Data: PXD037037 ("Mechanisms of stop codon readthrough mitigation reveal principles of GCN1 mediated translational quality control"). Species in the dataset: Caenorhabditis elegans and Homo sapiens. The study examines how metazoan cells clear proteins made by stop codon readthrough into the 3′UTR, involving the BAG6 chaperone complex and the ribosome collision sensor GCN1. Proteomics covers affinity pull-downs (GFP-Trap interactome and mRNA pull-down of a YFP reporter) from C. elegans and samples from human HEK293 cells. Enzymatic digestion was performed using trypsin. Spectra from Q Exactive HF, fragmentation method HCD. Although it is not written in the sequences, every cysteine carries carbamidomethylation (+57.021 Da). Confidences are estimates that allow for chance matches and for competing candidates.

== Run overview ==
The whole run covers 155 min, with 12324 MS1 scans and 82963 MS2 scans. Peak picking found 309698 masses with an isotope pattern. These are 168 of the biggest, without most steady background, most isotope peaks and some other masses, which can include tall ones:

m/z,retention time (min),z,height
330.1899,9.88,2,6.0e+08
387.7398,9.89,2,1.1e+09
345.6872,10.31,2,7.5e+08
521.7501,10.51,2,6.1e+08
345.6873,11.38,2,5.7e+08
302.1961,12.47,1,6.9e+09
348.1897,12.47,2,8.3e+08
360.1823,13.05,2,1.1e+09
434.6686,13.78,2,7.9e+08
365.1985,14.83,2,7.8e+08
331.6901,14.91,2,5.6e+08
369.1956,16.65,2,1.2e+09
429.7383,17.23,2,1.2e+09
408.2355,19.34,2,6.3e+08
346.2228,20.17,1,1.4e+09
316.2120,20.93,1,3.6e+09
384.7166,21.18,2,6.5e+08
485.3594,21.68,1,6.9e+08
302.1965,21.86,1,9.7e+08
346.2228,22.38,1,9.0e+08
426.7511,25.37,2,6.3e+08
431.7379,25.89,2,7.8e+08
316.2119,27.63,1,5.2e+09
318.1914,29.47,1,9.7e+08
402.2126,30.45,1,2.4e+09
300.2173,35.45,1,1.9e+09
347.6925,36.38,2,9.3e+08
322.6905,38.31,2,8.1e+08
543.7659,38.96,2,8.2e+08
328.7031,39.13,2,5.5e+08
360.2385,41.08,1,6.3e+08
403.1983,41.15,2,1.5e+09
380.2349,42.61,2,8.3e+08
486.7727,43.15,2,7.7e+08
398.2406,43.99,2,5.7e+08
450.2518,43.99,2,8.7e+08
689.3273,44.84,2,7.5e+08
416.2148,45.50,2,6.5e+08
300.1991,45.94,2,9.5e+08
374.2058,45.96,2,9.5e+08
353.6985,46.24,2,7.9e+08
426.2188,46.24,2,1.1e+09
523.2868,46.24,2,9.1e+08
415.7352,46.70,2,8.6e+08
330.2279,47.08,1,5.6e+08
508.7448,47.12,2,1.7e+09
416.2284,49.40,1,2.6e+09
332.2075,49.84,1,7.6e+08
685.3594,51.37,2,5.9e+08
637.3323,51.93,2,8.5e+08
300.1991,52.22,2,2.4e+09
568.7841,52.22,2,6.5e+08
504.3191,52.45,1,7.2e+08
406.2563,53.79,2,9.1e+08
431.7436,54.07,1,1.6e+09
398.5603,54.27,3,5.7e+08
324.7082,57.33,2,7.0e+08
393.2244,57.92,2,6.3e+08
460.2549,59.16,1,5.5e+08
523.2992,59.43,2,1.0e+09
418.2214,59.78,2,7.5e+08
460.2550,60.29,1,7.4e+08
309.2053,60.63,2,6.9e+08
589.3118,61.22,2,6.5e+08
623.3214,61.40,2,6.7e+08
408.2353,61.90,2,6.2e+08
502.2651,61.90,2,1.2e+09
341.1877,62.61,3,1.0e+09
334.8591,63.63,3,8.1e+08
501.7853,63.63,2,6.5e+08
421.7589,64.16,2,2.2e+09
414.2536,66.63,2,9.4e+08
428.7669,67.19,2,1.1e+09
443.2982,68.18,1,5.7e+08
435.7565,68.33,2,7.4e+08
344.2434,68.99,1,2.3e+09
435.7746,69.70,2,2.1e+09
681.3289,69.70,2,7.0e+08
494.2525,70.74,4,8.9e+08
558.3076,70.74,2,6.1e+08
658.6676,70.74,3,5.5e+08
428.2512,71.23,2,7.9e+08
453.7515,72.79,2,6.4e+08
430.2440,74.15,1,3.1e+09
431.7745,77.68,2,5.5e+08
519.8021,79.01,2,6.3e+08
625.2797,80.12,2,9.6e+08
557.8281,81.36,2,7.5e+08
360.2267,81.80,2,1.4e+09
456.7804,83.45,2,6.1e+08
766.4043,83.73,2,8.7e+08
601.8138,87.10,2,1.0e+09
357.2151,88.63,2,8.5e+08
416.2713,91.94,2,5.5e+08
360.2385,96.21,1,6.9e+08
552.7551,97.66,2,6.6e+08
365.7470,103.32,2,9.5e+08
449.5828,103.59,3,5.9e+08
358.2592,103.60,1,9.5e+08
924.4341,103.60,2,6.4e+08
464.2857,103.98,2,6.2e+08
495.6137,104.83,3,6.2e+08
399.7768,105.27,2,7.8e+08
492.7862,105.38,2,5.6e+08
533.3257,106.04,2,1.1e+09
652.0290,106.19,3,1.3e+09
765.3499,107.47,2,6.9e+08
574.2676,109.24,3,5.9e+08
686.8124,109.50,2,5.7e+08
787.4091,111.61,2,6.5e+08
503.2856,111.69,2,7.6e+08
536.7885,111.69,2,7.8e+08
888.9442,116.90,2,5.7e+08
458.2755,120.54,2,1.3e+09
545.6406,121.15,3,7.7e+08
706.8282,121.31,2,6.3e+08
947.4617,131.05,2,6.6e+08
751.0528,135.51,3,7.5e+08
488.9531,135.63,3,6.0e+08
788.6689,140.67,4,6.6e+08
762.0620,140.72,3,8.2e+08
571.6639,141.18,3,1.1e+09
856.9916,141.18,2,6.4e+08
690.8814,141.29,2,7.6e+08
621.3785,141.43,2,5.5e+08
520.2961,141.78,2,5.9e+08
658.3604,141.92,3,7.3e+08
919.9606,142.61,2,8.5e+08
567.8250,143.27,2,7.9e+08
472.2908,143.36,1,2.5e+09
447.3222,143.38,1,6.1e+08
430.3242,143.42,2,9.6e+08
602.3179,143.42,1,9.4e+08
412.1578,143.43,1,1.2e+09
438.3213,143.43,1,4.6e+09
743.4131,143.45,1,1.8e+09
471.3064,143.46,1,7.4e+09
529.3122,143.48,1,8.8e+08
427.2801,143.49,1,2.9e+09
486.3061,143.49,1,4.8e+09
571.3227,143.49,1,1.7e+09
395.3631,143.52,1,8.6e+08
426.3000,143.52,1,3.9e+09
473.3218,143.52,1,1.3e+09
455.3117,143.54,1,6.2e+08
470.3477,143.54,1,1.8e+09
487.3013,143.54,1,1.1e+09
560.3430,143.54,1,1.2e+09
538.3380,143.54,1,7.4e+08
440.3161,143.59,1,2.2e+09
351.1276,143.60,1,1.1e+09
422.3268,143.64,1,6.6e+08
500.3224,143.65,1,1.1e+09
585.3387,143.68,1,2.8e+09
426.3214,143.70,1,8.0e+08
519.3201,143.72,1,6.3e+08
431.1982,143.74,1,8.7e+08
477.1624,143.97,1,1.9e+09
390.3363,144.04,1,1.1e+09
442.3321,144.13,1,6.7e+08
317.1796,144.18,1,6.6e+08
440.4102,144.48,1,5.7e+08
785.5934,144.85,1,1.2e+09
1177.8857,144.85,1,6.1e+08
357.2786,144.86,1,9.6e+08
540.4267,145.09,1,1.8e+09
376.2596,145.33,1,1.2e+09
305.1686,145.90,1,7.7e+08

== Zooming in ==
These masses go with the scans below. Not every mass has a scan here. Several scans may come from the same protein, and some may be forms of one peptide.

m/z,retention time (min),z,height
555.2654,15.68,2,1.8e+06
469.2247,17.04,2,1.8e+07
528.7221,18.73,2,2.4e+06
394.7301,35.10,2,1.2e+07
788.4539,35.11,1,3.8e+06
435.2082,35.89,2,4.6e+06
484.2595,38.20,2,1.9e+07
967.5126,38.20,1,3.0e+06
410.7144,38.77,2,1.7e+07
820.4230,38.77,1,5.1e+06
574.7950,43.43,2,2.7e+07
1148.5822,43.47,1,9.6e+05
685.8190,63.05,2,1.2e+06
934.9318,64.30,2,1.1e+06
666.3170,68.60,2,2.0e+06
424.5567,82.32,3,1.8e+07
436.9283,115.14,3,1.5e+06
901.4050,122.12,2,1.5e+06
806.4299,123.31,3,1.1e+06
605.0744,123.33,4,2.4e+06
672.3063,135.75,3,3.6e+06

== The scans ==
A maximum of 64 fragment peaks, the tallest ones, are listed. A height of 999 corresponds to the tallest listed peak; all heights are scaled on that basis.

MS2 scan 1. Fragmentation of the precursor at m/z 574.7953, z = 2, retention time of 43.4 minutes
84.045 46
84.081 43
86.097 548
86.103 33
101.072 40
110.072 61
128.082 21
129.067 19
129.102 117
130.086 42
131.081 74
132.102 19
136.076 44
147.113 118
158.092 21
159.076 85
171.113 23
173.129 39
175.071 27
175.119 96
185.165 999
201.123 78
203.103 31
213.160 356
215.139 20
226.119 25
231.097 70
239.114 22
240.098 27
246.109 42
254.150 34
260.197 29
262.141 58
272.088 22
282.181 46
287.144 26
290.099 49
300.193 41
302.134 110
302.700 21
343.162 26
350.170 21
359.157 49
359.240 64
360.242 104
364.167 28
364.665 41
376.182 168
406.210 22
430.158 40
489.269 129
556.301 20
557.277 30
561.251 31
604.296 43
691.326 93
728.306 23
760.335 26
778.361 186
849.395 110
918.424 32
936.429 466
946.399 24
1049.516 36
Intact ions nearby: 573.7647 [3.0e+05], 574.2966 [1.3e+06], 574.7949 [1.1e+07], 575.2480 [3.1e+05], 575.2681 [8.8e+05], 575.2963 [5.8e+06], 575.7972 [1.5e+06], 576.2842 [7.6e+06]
Peaks accounted for: 84.081 is immonium K-NH3; 86.097 is immonium L/I; 129.102 is y1-H2O; 130.086 is y1-NH3; 131.081 is internal-SA-CO; 147.113 is y1; 159.076 is internal-SA; 173.129 is internal-LS-CO; 175.071 is internal-SS; 185.165 is a2; 201.123 is internal-LS; 213.160 is b2; 246.109 is internal-SAS; 262.141 is y2; 272.088 is internal-SSD-H2O; 282.181 is b3-H2O; 290.099 is internal-SSD; 300.193 is b3; 343.162 is internal-DLN; 359.157 is y3-NH3; 376.182 is y3; 489.269 is y4; 604.296 is y5; 691.326 is y6; 778.361 is y7; 849.395 is y8; 918.424 is y9-H2O; 936.429 is y9; 1049.516 is y10
Top candidate: VLSASSDLNDK, probability 99%
Source protein: 26S proteasome non-ATPase regulatory subunit 8 (rpn-12, Q23449)

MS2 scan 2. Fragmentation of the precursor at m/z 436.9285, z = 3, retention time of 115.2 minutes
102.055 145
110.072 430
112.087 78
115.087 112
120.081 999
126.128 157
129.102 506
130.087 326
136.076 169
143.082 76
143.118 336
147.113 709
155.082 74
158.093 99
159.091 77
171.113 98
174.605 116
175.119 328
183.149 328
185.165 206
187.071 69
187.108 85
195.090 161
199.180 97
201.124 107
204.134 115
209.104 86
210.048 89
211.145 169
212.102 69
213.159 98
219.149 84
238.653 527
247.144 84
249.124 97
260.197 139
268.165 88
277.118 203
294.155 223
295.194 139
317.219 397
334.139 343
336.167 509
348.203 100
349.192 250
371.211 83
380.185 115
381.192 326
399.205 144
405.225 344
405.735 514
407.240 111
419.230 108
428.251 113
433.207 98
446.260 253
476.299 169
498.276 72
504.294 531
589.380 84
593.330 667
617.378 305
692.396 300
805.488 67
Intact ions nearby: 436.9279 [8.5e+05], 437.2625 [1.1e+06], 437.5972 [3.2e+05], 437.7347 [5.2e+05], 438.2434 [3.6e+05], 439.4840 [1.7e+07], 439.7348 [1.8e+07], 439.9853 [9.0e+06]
Peaks accounted for: 102.055 is immonium E; 110.072 is immonium H; 120.081 is immonium F; 129.102 is y1-H2O; 130.087 is y1-NH3; 143.118 is internal-GI-CO; 147.113 is y1; 171.113 is internal-GI; 174.605 is b3 2+; 183.149 is a2; 185.165 is internal-VL-CO; 187.071 is internal-EG; 195.090 is internal-HG; 211.145 is b2; 213.159 is internal-VL; 219.149 is internal-VF-CO; 247.144 is internal-VF; 249.124 is internal-FE-CO; 260.197 is y2; 277.118 is internal-FE; 294.155 is internal-HGV; 317.219 is y3; 334.139 is internal-FEG; 348.203 is b3; 405.225 is b4; 407.240 is internal-IHGV; 428.251 is y4-H2O; 433.207 is internal-VFEG; 446.260 is y4; 476.299 is a5; 504.294 is b5; 589.380 is a6; 593.330 is y5; 617.378 is b6; 692.396 is y6; 805.488 is y7
Top candidate: PIHGVLVFEGIK, probability 99%
Source protein: NADH:flavin oxidoreductase/NADH oxidase N-terminal domain-containing protein (CELE_F17A9.4, O16214)

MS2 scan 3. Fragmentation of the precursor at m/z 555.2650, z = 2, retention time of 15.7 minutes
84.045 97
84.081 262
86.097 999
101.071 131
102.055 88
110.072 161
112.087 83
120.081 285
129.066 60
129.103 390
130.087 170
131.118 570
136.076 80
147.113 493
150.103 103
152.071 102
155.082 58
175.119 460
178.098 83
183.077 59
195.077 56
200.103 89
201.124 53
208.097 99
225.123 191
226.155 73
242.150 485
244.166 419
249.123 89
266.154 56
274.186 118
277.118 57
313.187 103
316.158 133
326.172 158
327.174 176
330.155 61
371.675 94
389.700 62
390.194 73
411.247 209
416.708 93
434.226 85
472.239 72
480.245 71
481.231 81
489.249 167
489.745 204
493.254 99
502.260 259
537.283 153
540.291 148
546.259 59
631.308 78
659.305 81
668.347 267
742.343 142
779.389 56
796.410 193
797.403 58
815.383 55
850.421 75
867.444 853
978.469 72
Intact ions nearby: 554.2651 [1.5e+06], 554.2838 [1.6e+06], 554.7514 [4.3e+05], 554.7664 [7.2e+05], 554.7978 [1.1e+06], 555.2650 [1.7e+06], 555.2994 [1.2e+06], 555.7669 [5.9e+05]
Peaks accounted for: none
Top candidate: no reliable match
Part of the spectrum fits: LQAQQEHVR, charge 2, m/z 554.80; its peaks: 175.119 is y1; 242.150 is b2; 274.186 is y2; 313.187 is b3; 411.247 is y3; 540.291 is y4; 668.347 is y5; 796.410 is y6; 867.444 is y7

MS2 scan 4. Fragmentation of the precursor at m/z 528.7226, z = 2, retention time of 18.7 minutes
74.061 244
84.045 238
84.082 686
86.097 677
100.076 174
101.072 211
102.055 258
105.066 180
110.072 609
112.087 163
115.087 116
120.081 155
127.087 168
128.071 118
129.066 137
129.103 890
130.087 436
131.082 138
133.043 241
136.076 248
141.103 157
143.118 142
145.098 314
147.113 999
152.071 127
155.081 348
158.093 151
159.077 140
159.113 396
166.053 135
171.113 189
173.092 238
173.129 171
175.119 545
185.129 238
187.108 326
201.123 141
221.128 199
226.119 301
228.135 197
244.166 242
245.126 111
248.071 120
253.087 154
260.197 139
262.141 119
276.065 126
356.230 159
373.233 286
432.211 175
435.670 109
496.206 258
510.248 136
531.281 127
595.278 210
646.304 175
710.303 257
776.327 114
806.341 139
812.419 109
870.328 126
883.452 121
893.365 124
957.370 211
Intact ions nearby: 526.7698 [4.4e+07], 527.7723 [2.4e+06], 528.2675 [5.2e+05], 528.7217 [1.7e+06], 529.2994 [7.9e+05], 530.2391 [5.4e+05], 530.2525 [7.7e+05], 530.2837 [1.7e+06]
Peaks accounted for: 84.082 is immonium K-NH3; 129.103 is y1-H2O; 130.087 is y1-NH3; 133.043 is immonium C(cam); 147.113 is y1; 159.113 is a2; 187.108 is b2; 262.141 is y2; 432.211 is y4-CH4SO; 435.670 is y7 2+; 496.206 is y4; 531.281 is y5-CH4SO; 595.278 is y5; 646.304 is y6-CH4SO; 710.303 is y6; 806.341 is y7-CH4SO; 870.328 is y7; 893.365 is y8-CH4SO; 957.370 is y8
Top candidate: VSCDVSM(+15.99)DK, probability 99%
Source protein: PAN domain protein (noah-2, Q9XUE5)

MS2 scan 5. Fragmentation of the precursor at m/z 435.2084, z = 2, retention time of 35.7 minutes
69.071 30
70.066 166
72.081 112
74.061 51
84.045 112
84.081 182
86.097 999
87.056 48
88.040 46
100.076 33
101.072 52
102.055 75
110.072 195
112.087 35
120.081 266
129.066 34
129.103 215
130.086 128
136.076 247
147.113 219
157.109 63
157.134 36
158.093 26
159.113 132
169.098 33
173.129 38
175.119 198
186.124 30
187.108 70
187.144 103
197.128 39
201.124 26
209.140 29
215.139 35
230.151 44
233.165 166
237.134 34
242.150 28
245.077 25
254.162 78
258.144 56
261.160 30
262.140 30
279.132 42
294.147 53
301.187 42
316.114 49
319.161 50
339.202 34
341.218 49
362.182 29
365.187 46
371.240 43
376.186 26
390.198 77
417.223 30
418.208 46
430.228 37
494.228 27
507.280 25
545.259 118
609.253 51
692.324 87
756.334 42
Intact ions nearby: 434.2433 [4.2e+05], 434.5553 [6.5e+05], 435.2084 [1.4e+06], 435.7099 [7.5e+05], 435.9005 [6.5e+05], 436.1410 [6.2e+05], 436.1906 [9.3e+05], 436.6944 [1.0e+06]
Peaks accounted for: 84.045 is immonium E-H2O; 84.081 is immonium K-NH3; 86.097 is immonium L/I; 88.040 is immonium D; 102.055 is immonium E; 120.081 is immonium F; 129.103 is y1-H2O; 130.086 is y1-NH3; 147.113 is y1; 230.151 is y2-CH4SO; 233.165 is a2; 261.160 is b2; 294.147 is y2; 301.187 is y3-CH4SO; 316.114 is internal-DEA; 365.187 is y3; 376.186 is b3; 430.228 is y4-CH4SO; 494.228 is y4; 545.259 is y5-CH4SO; 609.253 is y5; 692.324 is y6-CH4SO; 756.334 is y6
Top candidate: IFDEAM(+15.99)K, probability 95%
Source protein: UBX domain-containing protein (CELE_H40L08.1, O45628)

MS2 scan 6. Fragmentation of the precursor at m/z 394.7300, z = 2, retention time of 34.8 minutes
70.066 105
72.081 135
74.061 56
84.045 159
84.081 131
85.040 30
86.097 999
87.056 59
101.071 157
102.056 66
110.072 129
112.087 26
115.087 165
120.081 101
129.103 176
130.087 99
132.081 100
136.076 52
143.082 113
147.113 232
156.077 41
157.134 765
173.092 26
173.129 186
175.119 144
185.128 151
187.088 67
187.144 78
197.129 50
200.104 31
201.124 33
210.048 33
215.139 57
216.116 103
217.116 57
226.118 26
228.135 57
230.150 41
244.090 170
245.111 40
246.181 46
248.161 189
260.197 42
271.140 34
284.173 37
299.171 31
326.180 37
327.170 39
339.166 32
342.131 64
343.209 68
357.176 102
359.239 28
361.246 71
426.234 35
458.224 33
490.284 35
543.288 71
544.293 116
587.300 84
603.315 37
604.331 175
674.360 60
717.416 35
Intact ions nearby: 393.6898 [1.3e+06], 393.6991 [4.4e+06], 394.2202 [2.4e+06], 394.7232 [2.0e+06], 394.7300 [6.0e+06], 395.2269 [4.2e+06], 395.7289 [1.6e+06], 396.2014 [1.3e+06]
Peaks accounted for: 74.061 is immonium T; 84.045 is immonium E-H2O; 84.081 is immonium K-NH3; 86.097 is immonium L/I; 87.056 is immonium N; 102.056 is immonium E; 129.103 is y1-H2O; 130.087 is y1-NH3; 147.113 is y1; 157.134 is a2; 185.128 is b2; 187.144 is internal-LT-CO; 197.129 is internal-LT-H2O; 215.139 is internal-LT; 228.135 is internal-LN; 230.150 is y2-H2O; 248.161 is y2; 299.171 is b3; 339.166 is internal-LNE-H2O; 357.176 is internal-LNE; 361.246 is y3; 458.224 is internal-NELT; 490.284 is y4; 587.300 is y5-NH3; 604.331 is y5; 717.416 is y6
Top candidate: ALNELTK, probability 95%
Source protein: 26S proteasome non-ATPase regulatory subunit 8 (rpn-12, Q23449)

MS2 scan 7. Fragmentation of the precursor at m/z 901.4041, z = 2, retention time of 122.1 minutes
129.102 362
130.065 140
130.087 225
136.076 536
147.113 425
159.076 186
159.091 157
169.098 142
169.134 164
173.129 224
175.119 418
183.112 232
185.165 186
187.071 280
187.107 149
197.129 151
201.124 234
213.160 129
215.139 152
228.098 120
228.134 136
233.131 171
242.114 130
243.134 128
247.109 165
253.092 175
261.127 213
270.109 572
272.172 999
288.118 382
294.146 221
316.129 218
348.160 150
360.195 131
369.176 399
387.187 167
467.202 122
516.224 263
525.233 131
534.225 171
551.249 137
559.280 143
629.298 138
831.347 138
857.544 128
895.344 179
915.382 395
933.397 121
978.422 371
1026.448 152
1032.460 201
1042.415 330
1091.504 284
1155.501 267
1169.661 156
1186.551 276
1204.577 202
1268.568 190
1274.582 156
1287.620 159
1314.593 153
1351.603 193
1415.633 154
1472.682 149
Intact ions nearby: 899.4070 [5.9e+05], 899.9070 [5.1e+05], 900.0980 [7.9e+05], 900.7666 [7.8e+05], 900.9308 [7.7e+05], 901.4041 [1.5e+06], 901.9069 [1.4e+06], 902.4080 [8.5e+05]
Peaks accounted for: 129.102 is y1-H2O; 130.087 is y1-NH3; 147.113 is y1; 159.076 is a2; 187.071 is b2; 270.109 is b3-H2O; 288.118 is b3; 294.146 is y2; 348.160 is internal-TVM(+15.99); 360.195 is internal-VM(+15.99)L; 369.176 is b4-H2O; 387.187 is b4; 534.225 is b5; 551.249 is y4; 629.298 is b6-H2O; 831.347 is y7-CH4SO; 895.344 is y7; 978.422 is y8-CH4SO; 1042.415 is y8; 1091.504 is y9-CH4SO; 1155.501 is y9; 1204.577 is y10-CH4SO; 1268.568 is y10; 1415.633 is y11
Top candidate: DATVM(+15.99)LLFDNDEQM(+15.99)K, probability 99%
Source protein: 26S proteasome non-ATPase regulatory subunit 8 (rpn-12, Q23449)

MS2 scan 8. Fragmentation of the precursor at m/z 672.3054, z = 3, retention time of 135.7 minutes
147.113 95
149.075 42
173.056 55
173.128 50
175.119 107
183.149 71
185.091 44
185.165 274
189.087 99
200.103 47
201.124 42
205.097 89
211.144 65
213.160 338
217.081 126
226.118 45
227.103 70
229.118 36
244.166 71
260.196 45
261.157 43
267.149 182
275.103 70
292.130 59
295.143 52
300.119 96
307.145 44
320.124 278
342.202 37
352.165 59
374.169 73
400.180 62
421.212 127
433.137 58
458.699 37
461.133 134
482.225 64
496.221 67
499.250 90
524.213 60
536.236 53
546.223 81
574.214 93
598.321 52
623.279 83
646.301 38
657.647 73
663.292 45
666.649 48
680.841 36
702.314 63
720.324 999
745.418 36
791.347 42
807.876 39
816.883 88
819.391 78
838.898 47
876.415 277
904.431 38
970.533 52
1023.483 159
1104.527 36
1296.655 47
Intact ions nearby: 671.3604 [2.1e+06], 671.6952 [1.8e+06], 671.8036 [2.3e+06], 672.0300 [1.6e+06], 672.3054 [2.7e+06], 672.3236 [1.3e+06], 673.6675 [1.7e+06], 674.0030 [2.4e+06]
Peaks accounted for: none
Top candidate: no reliable match

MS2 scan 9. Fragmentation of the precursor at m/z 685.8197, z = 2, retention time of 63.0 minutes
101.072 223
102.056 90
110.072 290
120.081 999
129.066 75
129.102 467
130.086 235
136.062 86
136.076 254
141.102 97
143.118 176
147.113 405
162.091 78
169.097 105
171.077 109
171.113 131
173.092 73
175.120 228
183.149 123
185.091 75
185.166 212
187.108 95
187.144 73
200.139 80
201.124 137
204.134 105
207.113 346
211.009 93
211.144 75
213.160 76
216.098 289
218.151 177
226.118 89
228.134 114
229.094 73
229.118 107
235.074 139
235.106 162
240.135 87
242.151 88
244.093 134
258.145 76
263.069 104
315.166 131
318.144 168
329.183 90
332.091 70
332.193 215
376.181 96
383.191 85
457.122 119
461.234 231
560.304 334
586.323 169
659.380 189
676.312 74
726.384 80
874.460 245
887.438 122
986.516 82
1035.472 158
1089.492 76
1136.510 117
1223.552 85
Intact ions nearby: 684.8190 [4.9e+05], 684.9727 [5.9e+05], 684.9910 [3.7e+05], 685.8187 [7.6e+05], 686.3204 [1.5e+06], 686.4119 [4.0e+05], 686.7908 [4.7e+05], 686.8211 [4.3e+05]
Peaks accounted for: 102.056 is immonium E; 120.081 is immonium F; 129.102 is y1-H2O; 130.086 is y1-NH3; 147.113 is y1; 200.139 is y2-H2O; 201.124 is y2-NH3; 207.113 is a2; 216.098 is internal-EN-CO; 218.151 is y2; 229.118 is internal-Q(+0.98)V; 235.106 is b2; 244.093 is internal-EN; 315.166 is y3-NH3; 318.144 is b3-H2O; 332.193 is y3; 461.234 is y4; 560.304 is y5; 659.380 is y6; 1035.472 is y9; 1136.510 is y10; 1223.552 is y11
Top candidate: FSTCSQ(+0.98)VVENAK, probability 95%
Source protein: PAN domain protein (noah-2, Q9XUE5)

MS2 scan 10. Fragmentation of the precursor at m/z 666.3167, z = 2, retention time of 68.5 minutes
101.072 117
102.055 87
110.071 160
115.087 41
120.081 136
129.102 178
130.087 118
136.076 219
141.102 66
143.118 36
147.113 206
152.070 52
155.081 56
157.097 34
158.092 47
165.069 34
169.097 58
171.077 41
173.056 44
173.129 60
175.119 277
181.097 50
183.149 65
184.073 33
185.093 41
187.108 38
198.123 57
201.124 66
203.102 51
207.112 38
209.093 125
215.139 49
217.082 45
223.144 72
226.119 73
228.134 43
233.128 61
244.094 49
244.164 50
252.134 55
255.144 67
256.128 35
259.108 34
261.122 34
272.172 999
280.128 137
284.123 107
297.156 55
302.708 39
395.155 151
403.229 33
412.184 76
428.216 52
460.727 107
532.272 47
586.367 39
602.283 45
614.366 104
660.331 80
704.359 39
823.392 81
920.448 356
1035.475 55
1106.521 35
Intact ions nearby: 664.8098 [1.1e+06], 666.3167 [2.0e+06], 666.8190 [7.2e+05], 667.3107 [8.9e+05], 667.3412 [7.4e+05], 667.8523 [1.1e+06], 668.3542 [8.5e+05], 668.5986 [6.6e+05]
Peaks accounted for: none
Top candidate: unassigned

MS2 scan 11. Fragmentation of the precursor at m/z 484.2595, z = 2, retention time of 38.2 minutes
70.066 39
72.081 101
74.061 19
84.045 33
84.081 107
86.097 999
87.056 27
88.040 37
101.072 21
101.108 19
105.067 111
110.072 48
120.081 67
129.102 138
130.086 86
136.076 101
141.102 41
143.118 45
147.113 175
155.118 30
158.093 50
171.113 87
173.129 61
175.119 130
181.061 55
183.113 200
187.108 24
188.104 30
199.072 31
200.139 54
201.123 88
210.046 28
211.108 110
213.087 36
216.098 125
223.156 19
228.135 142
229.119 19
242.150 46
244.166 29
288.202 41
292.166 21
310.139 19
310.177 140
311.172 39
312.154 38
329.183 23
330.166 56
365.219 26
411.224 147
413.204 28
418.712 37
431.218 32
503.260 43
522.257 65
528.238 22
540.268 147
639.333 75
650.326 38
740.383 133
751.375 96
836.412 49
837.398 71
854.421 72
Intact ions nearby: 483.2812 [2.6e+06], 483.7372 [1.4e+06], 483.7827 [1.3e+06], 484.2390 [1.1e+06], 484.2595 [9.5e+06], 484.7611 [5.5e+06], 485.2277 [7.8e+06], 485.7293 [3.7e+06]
Peaks accounted for: 72.081 is immonium V; 74.061 is immonium T; 84.045 is immonium E-H2O; 84.081 is immonium K-NH3; 86.097 is immonium L/I; 87.056 is immonium N; 101.108 is immonium K; 129.102 is y1-H2O; 130.086 is y1-NH3; 136.076 is immonium Y; 147.113 is y1; 173.129 is internal-TV-CO; 183.113 is internal-TV-H2O; 188.104 is internal-NT-CO; 200.139 is a2; 201.123 is internal-TV; 211.108 is b2-NH3; 216.098 is internal-NT; 228.135 is b2; 229.119 is internal-VE; 292.166 is y2-H2O; 310.177 is y2; 311.172 is b3-H2O; 312.154 is b3-NH3; 329.183 is b3; 330.166 is internal-TVE; 411.224 is y3; 418.712 is y7-H2O 2+; 522.257 is y4-H2O; 540.268 is y4; 639.333 is y5; 740.383 is y6; 836.412 is y7-H2O; 837.398 is y7-NH3; 854.421 is y7
Top candidate: LNTVETYK, probability 99%
Source protein: UBX domain-containing protein (CELE_H40L08.1, O45628)

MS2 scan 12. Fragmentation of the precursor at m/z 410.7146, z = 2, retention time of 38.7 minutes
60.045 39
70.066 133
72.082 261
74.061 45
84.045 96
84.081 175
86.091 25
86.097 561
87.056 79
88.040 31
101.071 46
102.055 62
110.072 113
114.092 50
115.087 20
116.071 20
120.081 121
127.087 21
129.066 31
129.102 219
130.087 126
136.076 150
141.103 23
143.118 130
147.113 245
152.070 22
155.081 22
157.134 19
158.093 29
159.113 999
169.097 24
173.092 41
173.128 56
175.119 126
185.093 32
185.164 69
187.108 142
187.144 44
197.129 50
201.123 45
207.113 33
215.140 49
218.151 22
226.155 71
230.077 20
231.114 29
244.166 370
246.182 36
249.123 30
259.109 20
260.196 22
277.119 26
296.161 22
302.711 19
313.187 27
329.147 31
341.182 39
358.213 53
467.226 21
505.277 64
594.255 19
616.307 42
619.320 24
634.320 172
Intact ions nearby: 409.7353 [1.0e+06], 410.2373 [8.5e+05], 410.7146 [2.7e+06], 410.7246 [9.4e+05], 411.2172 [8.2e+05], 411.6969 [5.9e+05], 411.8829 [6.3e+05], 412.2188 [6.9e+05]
Peaks accounted for: 60.045 is a1; 70.066 is immonium P; 72.082 is immonium V; 84.045 is immonium E-H2O; 84.081 is immonium K-NH3; 87.056 is immonium N; 102.055 is immonium E; 120.081 is immonium F; 129.102 is y1-H2O; 130.087 is y1-NH3; 147.113 is y1; 159.113 is a2; 169.097 is b2-H2O; 187.108 is b2; 226.155 is y2-H2O; 244.166 is y2; 249.123 is internal-EF-CO; 259.109 is internal-EF-H2O; 277.119 is internal-EF; 341.182 is y3-NH3; 358.213 is y3; 505.277 is y4; 616.307 is y5-H2O; 634.320 is y5
Top candidate: SVEFNPK, probability 99%
Source protein: PAN domain protein (noah-2, Q9XUE5)

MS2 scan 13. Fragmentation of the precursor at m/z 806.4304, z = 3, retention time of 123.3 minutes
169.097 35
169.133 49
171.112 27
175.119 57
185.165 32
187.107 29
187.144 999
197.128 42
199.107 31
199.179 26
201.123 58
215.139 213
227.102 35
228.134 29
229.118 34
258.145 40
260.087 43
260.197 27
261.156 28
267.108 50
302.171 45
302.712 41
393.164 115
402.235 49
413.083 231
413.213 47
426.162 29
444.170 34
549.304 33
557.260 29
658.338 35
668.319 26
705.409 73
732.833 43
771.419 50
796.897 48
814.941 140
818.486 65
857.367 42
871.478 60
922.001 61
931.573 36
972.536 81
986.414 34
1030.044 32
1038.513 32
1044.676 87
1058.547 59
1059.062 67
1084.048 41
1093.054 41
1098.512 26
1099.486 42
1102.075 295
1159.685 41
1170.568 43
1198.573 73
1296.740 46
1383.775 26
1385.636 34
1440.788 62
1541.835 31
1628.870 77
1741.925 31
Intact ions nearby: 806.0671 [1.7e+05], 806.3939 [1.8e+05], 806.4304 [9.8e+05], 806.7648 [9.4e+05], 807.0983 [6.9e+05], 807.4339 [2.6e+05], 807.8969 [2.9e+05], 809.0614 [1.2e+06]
Peaks accounted for: 171.112 is internal-PT-CO; 187.107 is y2-NH3; 187.144 is a2; 197.128 is b2-H2O; 199.107 is internal-PT; 201.123 is internal-IS; 215.139 is b2; 229.118 is internal-DL; 258.145 is internal-ISG; 260.087 is internal-SGD; 302.171 is b3; 402.235 is y4; 549.304 is y5; 557.260 is b6-H2O; 705.409 is y6; 771.419 is y14 2+; 814.941 is y15 2+; 818.486 is y7; 871.478 is y16 2+; 922.001 is y17 2+; 931.573 is y8; 972.536 is y18 2+; 1030.044 is y19 2+; 1058.547 is y20 2+; 1093.054 is y21-H2O 2+; 1102.075 is y21 2+; 1159.685 is y10; 1296.740 is y11; 1383.775 is y12; 1440.788 is y13; 1541.835 is y14; 1628.870 is y15
Top candidate: TISGDTTLSTGSHDLLIRFPTGK, probability 99%
Source protein: UBX domain-containing protein (CELE_H40L08.1, O45628)

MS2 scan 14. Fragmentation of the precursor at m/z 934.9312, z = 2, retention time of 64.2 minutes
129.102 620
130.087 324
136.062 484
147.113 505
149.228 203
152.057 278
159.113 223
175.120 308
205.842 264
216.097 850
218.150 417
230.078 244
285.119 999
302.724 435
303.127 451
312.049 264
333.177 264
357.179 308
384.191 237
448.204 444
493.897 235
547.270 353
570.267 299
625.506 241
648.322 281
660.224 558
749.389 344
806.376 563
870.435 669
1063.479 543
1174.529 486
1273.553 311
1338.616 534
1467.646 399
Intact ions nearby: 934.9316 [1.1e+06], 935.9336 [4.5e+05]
Peaks accounted for: 129.102 is y1-H2O; 130.087 is y1-NH3; 147.113 is y1; 216.097 is b2; 218.150 is y2; 285.119 is b3-H2O; 303.127 is b3; 333.177 is y3; 384.191 is b4-H2O; 448.204 is y4; 547.270 is y5; 648.322 is y6; 806.376 is b7; 1063.479 is b9; 1174.529 is y11-NH3; 1338.616 is y12; 1467.646 is y13
Top candidate: TNSVEFQEQGTTVDDAK, probability 99%
Source protein: NADH:flavin oxidoreductase/NADH oxidase N-terminal domain-containing protein (CELE_F17A9.4, O16214)

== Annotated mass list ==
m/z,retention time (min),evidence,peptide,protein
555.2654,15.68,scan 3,unassigned,-
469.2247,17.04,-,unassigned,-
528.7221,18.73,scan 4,VSCDVSM(+15.99)DK,noah-2
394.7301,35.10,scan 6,ALNELTK,rpn-12
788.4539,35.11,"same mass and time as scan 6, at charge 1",ALNELTK,rpn-12
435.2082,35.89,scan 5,IFDEAM(+15.99)K,UBX domain-containing protein (O45628)
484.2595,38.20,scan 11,LNTVETYK,UBX domain-containing protein (O45628)
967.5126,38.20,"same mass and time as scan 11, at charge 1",LNTVETYK,UBX domain-containing protein (O45628)
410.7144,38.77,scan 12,SVEFNPK,noah-2
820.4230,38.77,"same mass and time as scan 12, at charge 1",SVEFNPK,noah-2
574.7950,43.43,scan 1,VLSASSDLNDK,rpn-12
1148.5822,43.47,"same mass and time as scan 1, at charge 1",VLSASSDLNDK,rpn-12
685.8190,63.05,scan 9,FSTCSQ(+0.98)VVENAK,noah-2
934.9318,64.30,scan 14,TNSVEFQEQGTTVDDAK,NADH:flavin oxidoreductase/NADH oxidase N-terminal domain-containing protein (O16214)
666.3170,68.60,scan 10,unassigned,-
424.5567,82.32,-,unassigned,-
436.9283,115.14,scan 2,PIHGVLVFEGIK,NADH:flavin oxidoreductase/NADH oxidase N-terminal domain-containing protein (O16214)
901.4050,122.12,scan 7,DATVM(+15.99)LLFDNDEQM(+15.99)K,rpn-12
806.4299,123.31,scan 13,TISGDTTLSTGSHDLLIRFPTGK,UBX domain-containing protein (O45628)
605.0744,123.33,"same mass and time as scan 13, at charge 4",TISGDTTLSTGSHDLLIRFPTGK,UBX domain-containing protein (O45628)
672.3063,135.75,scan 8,unassigned,-

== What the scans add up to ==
- Scans 1, 6 and 7: 3 peptides of 26S proteasome non-ATPase regulatory subunit 8 (rpn-12, Q23449). These scans cover residues 25-42 and 187-201 of its 250 residues.
- Scans 2 and 14: 2 peptides of NADH:flavin oxidoreductase/NADH oxidase N-terminal domain-containing protein (CELE_F17A9.4, O16214). These scans cover residues 251-267 and 443-454 of its 457 residues.
- Scans 4, 9 and 12: 3 peptides of PAN domain protein (noah-2, Q9XUE5). These scans cover residues 258-264, 417-428 and 478-486 of its 741 residues.
- Scans 5, 11 and 13: 3 peptides of UBX domain-containing protein (CELE_H40L08.1, O45628). These scans cover residues 329-336, 338-360 and 374-380 of its 444 residues.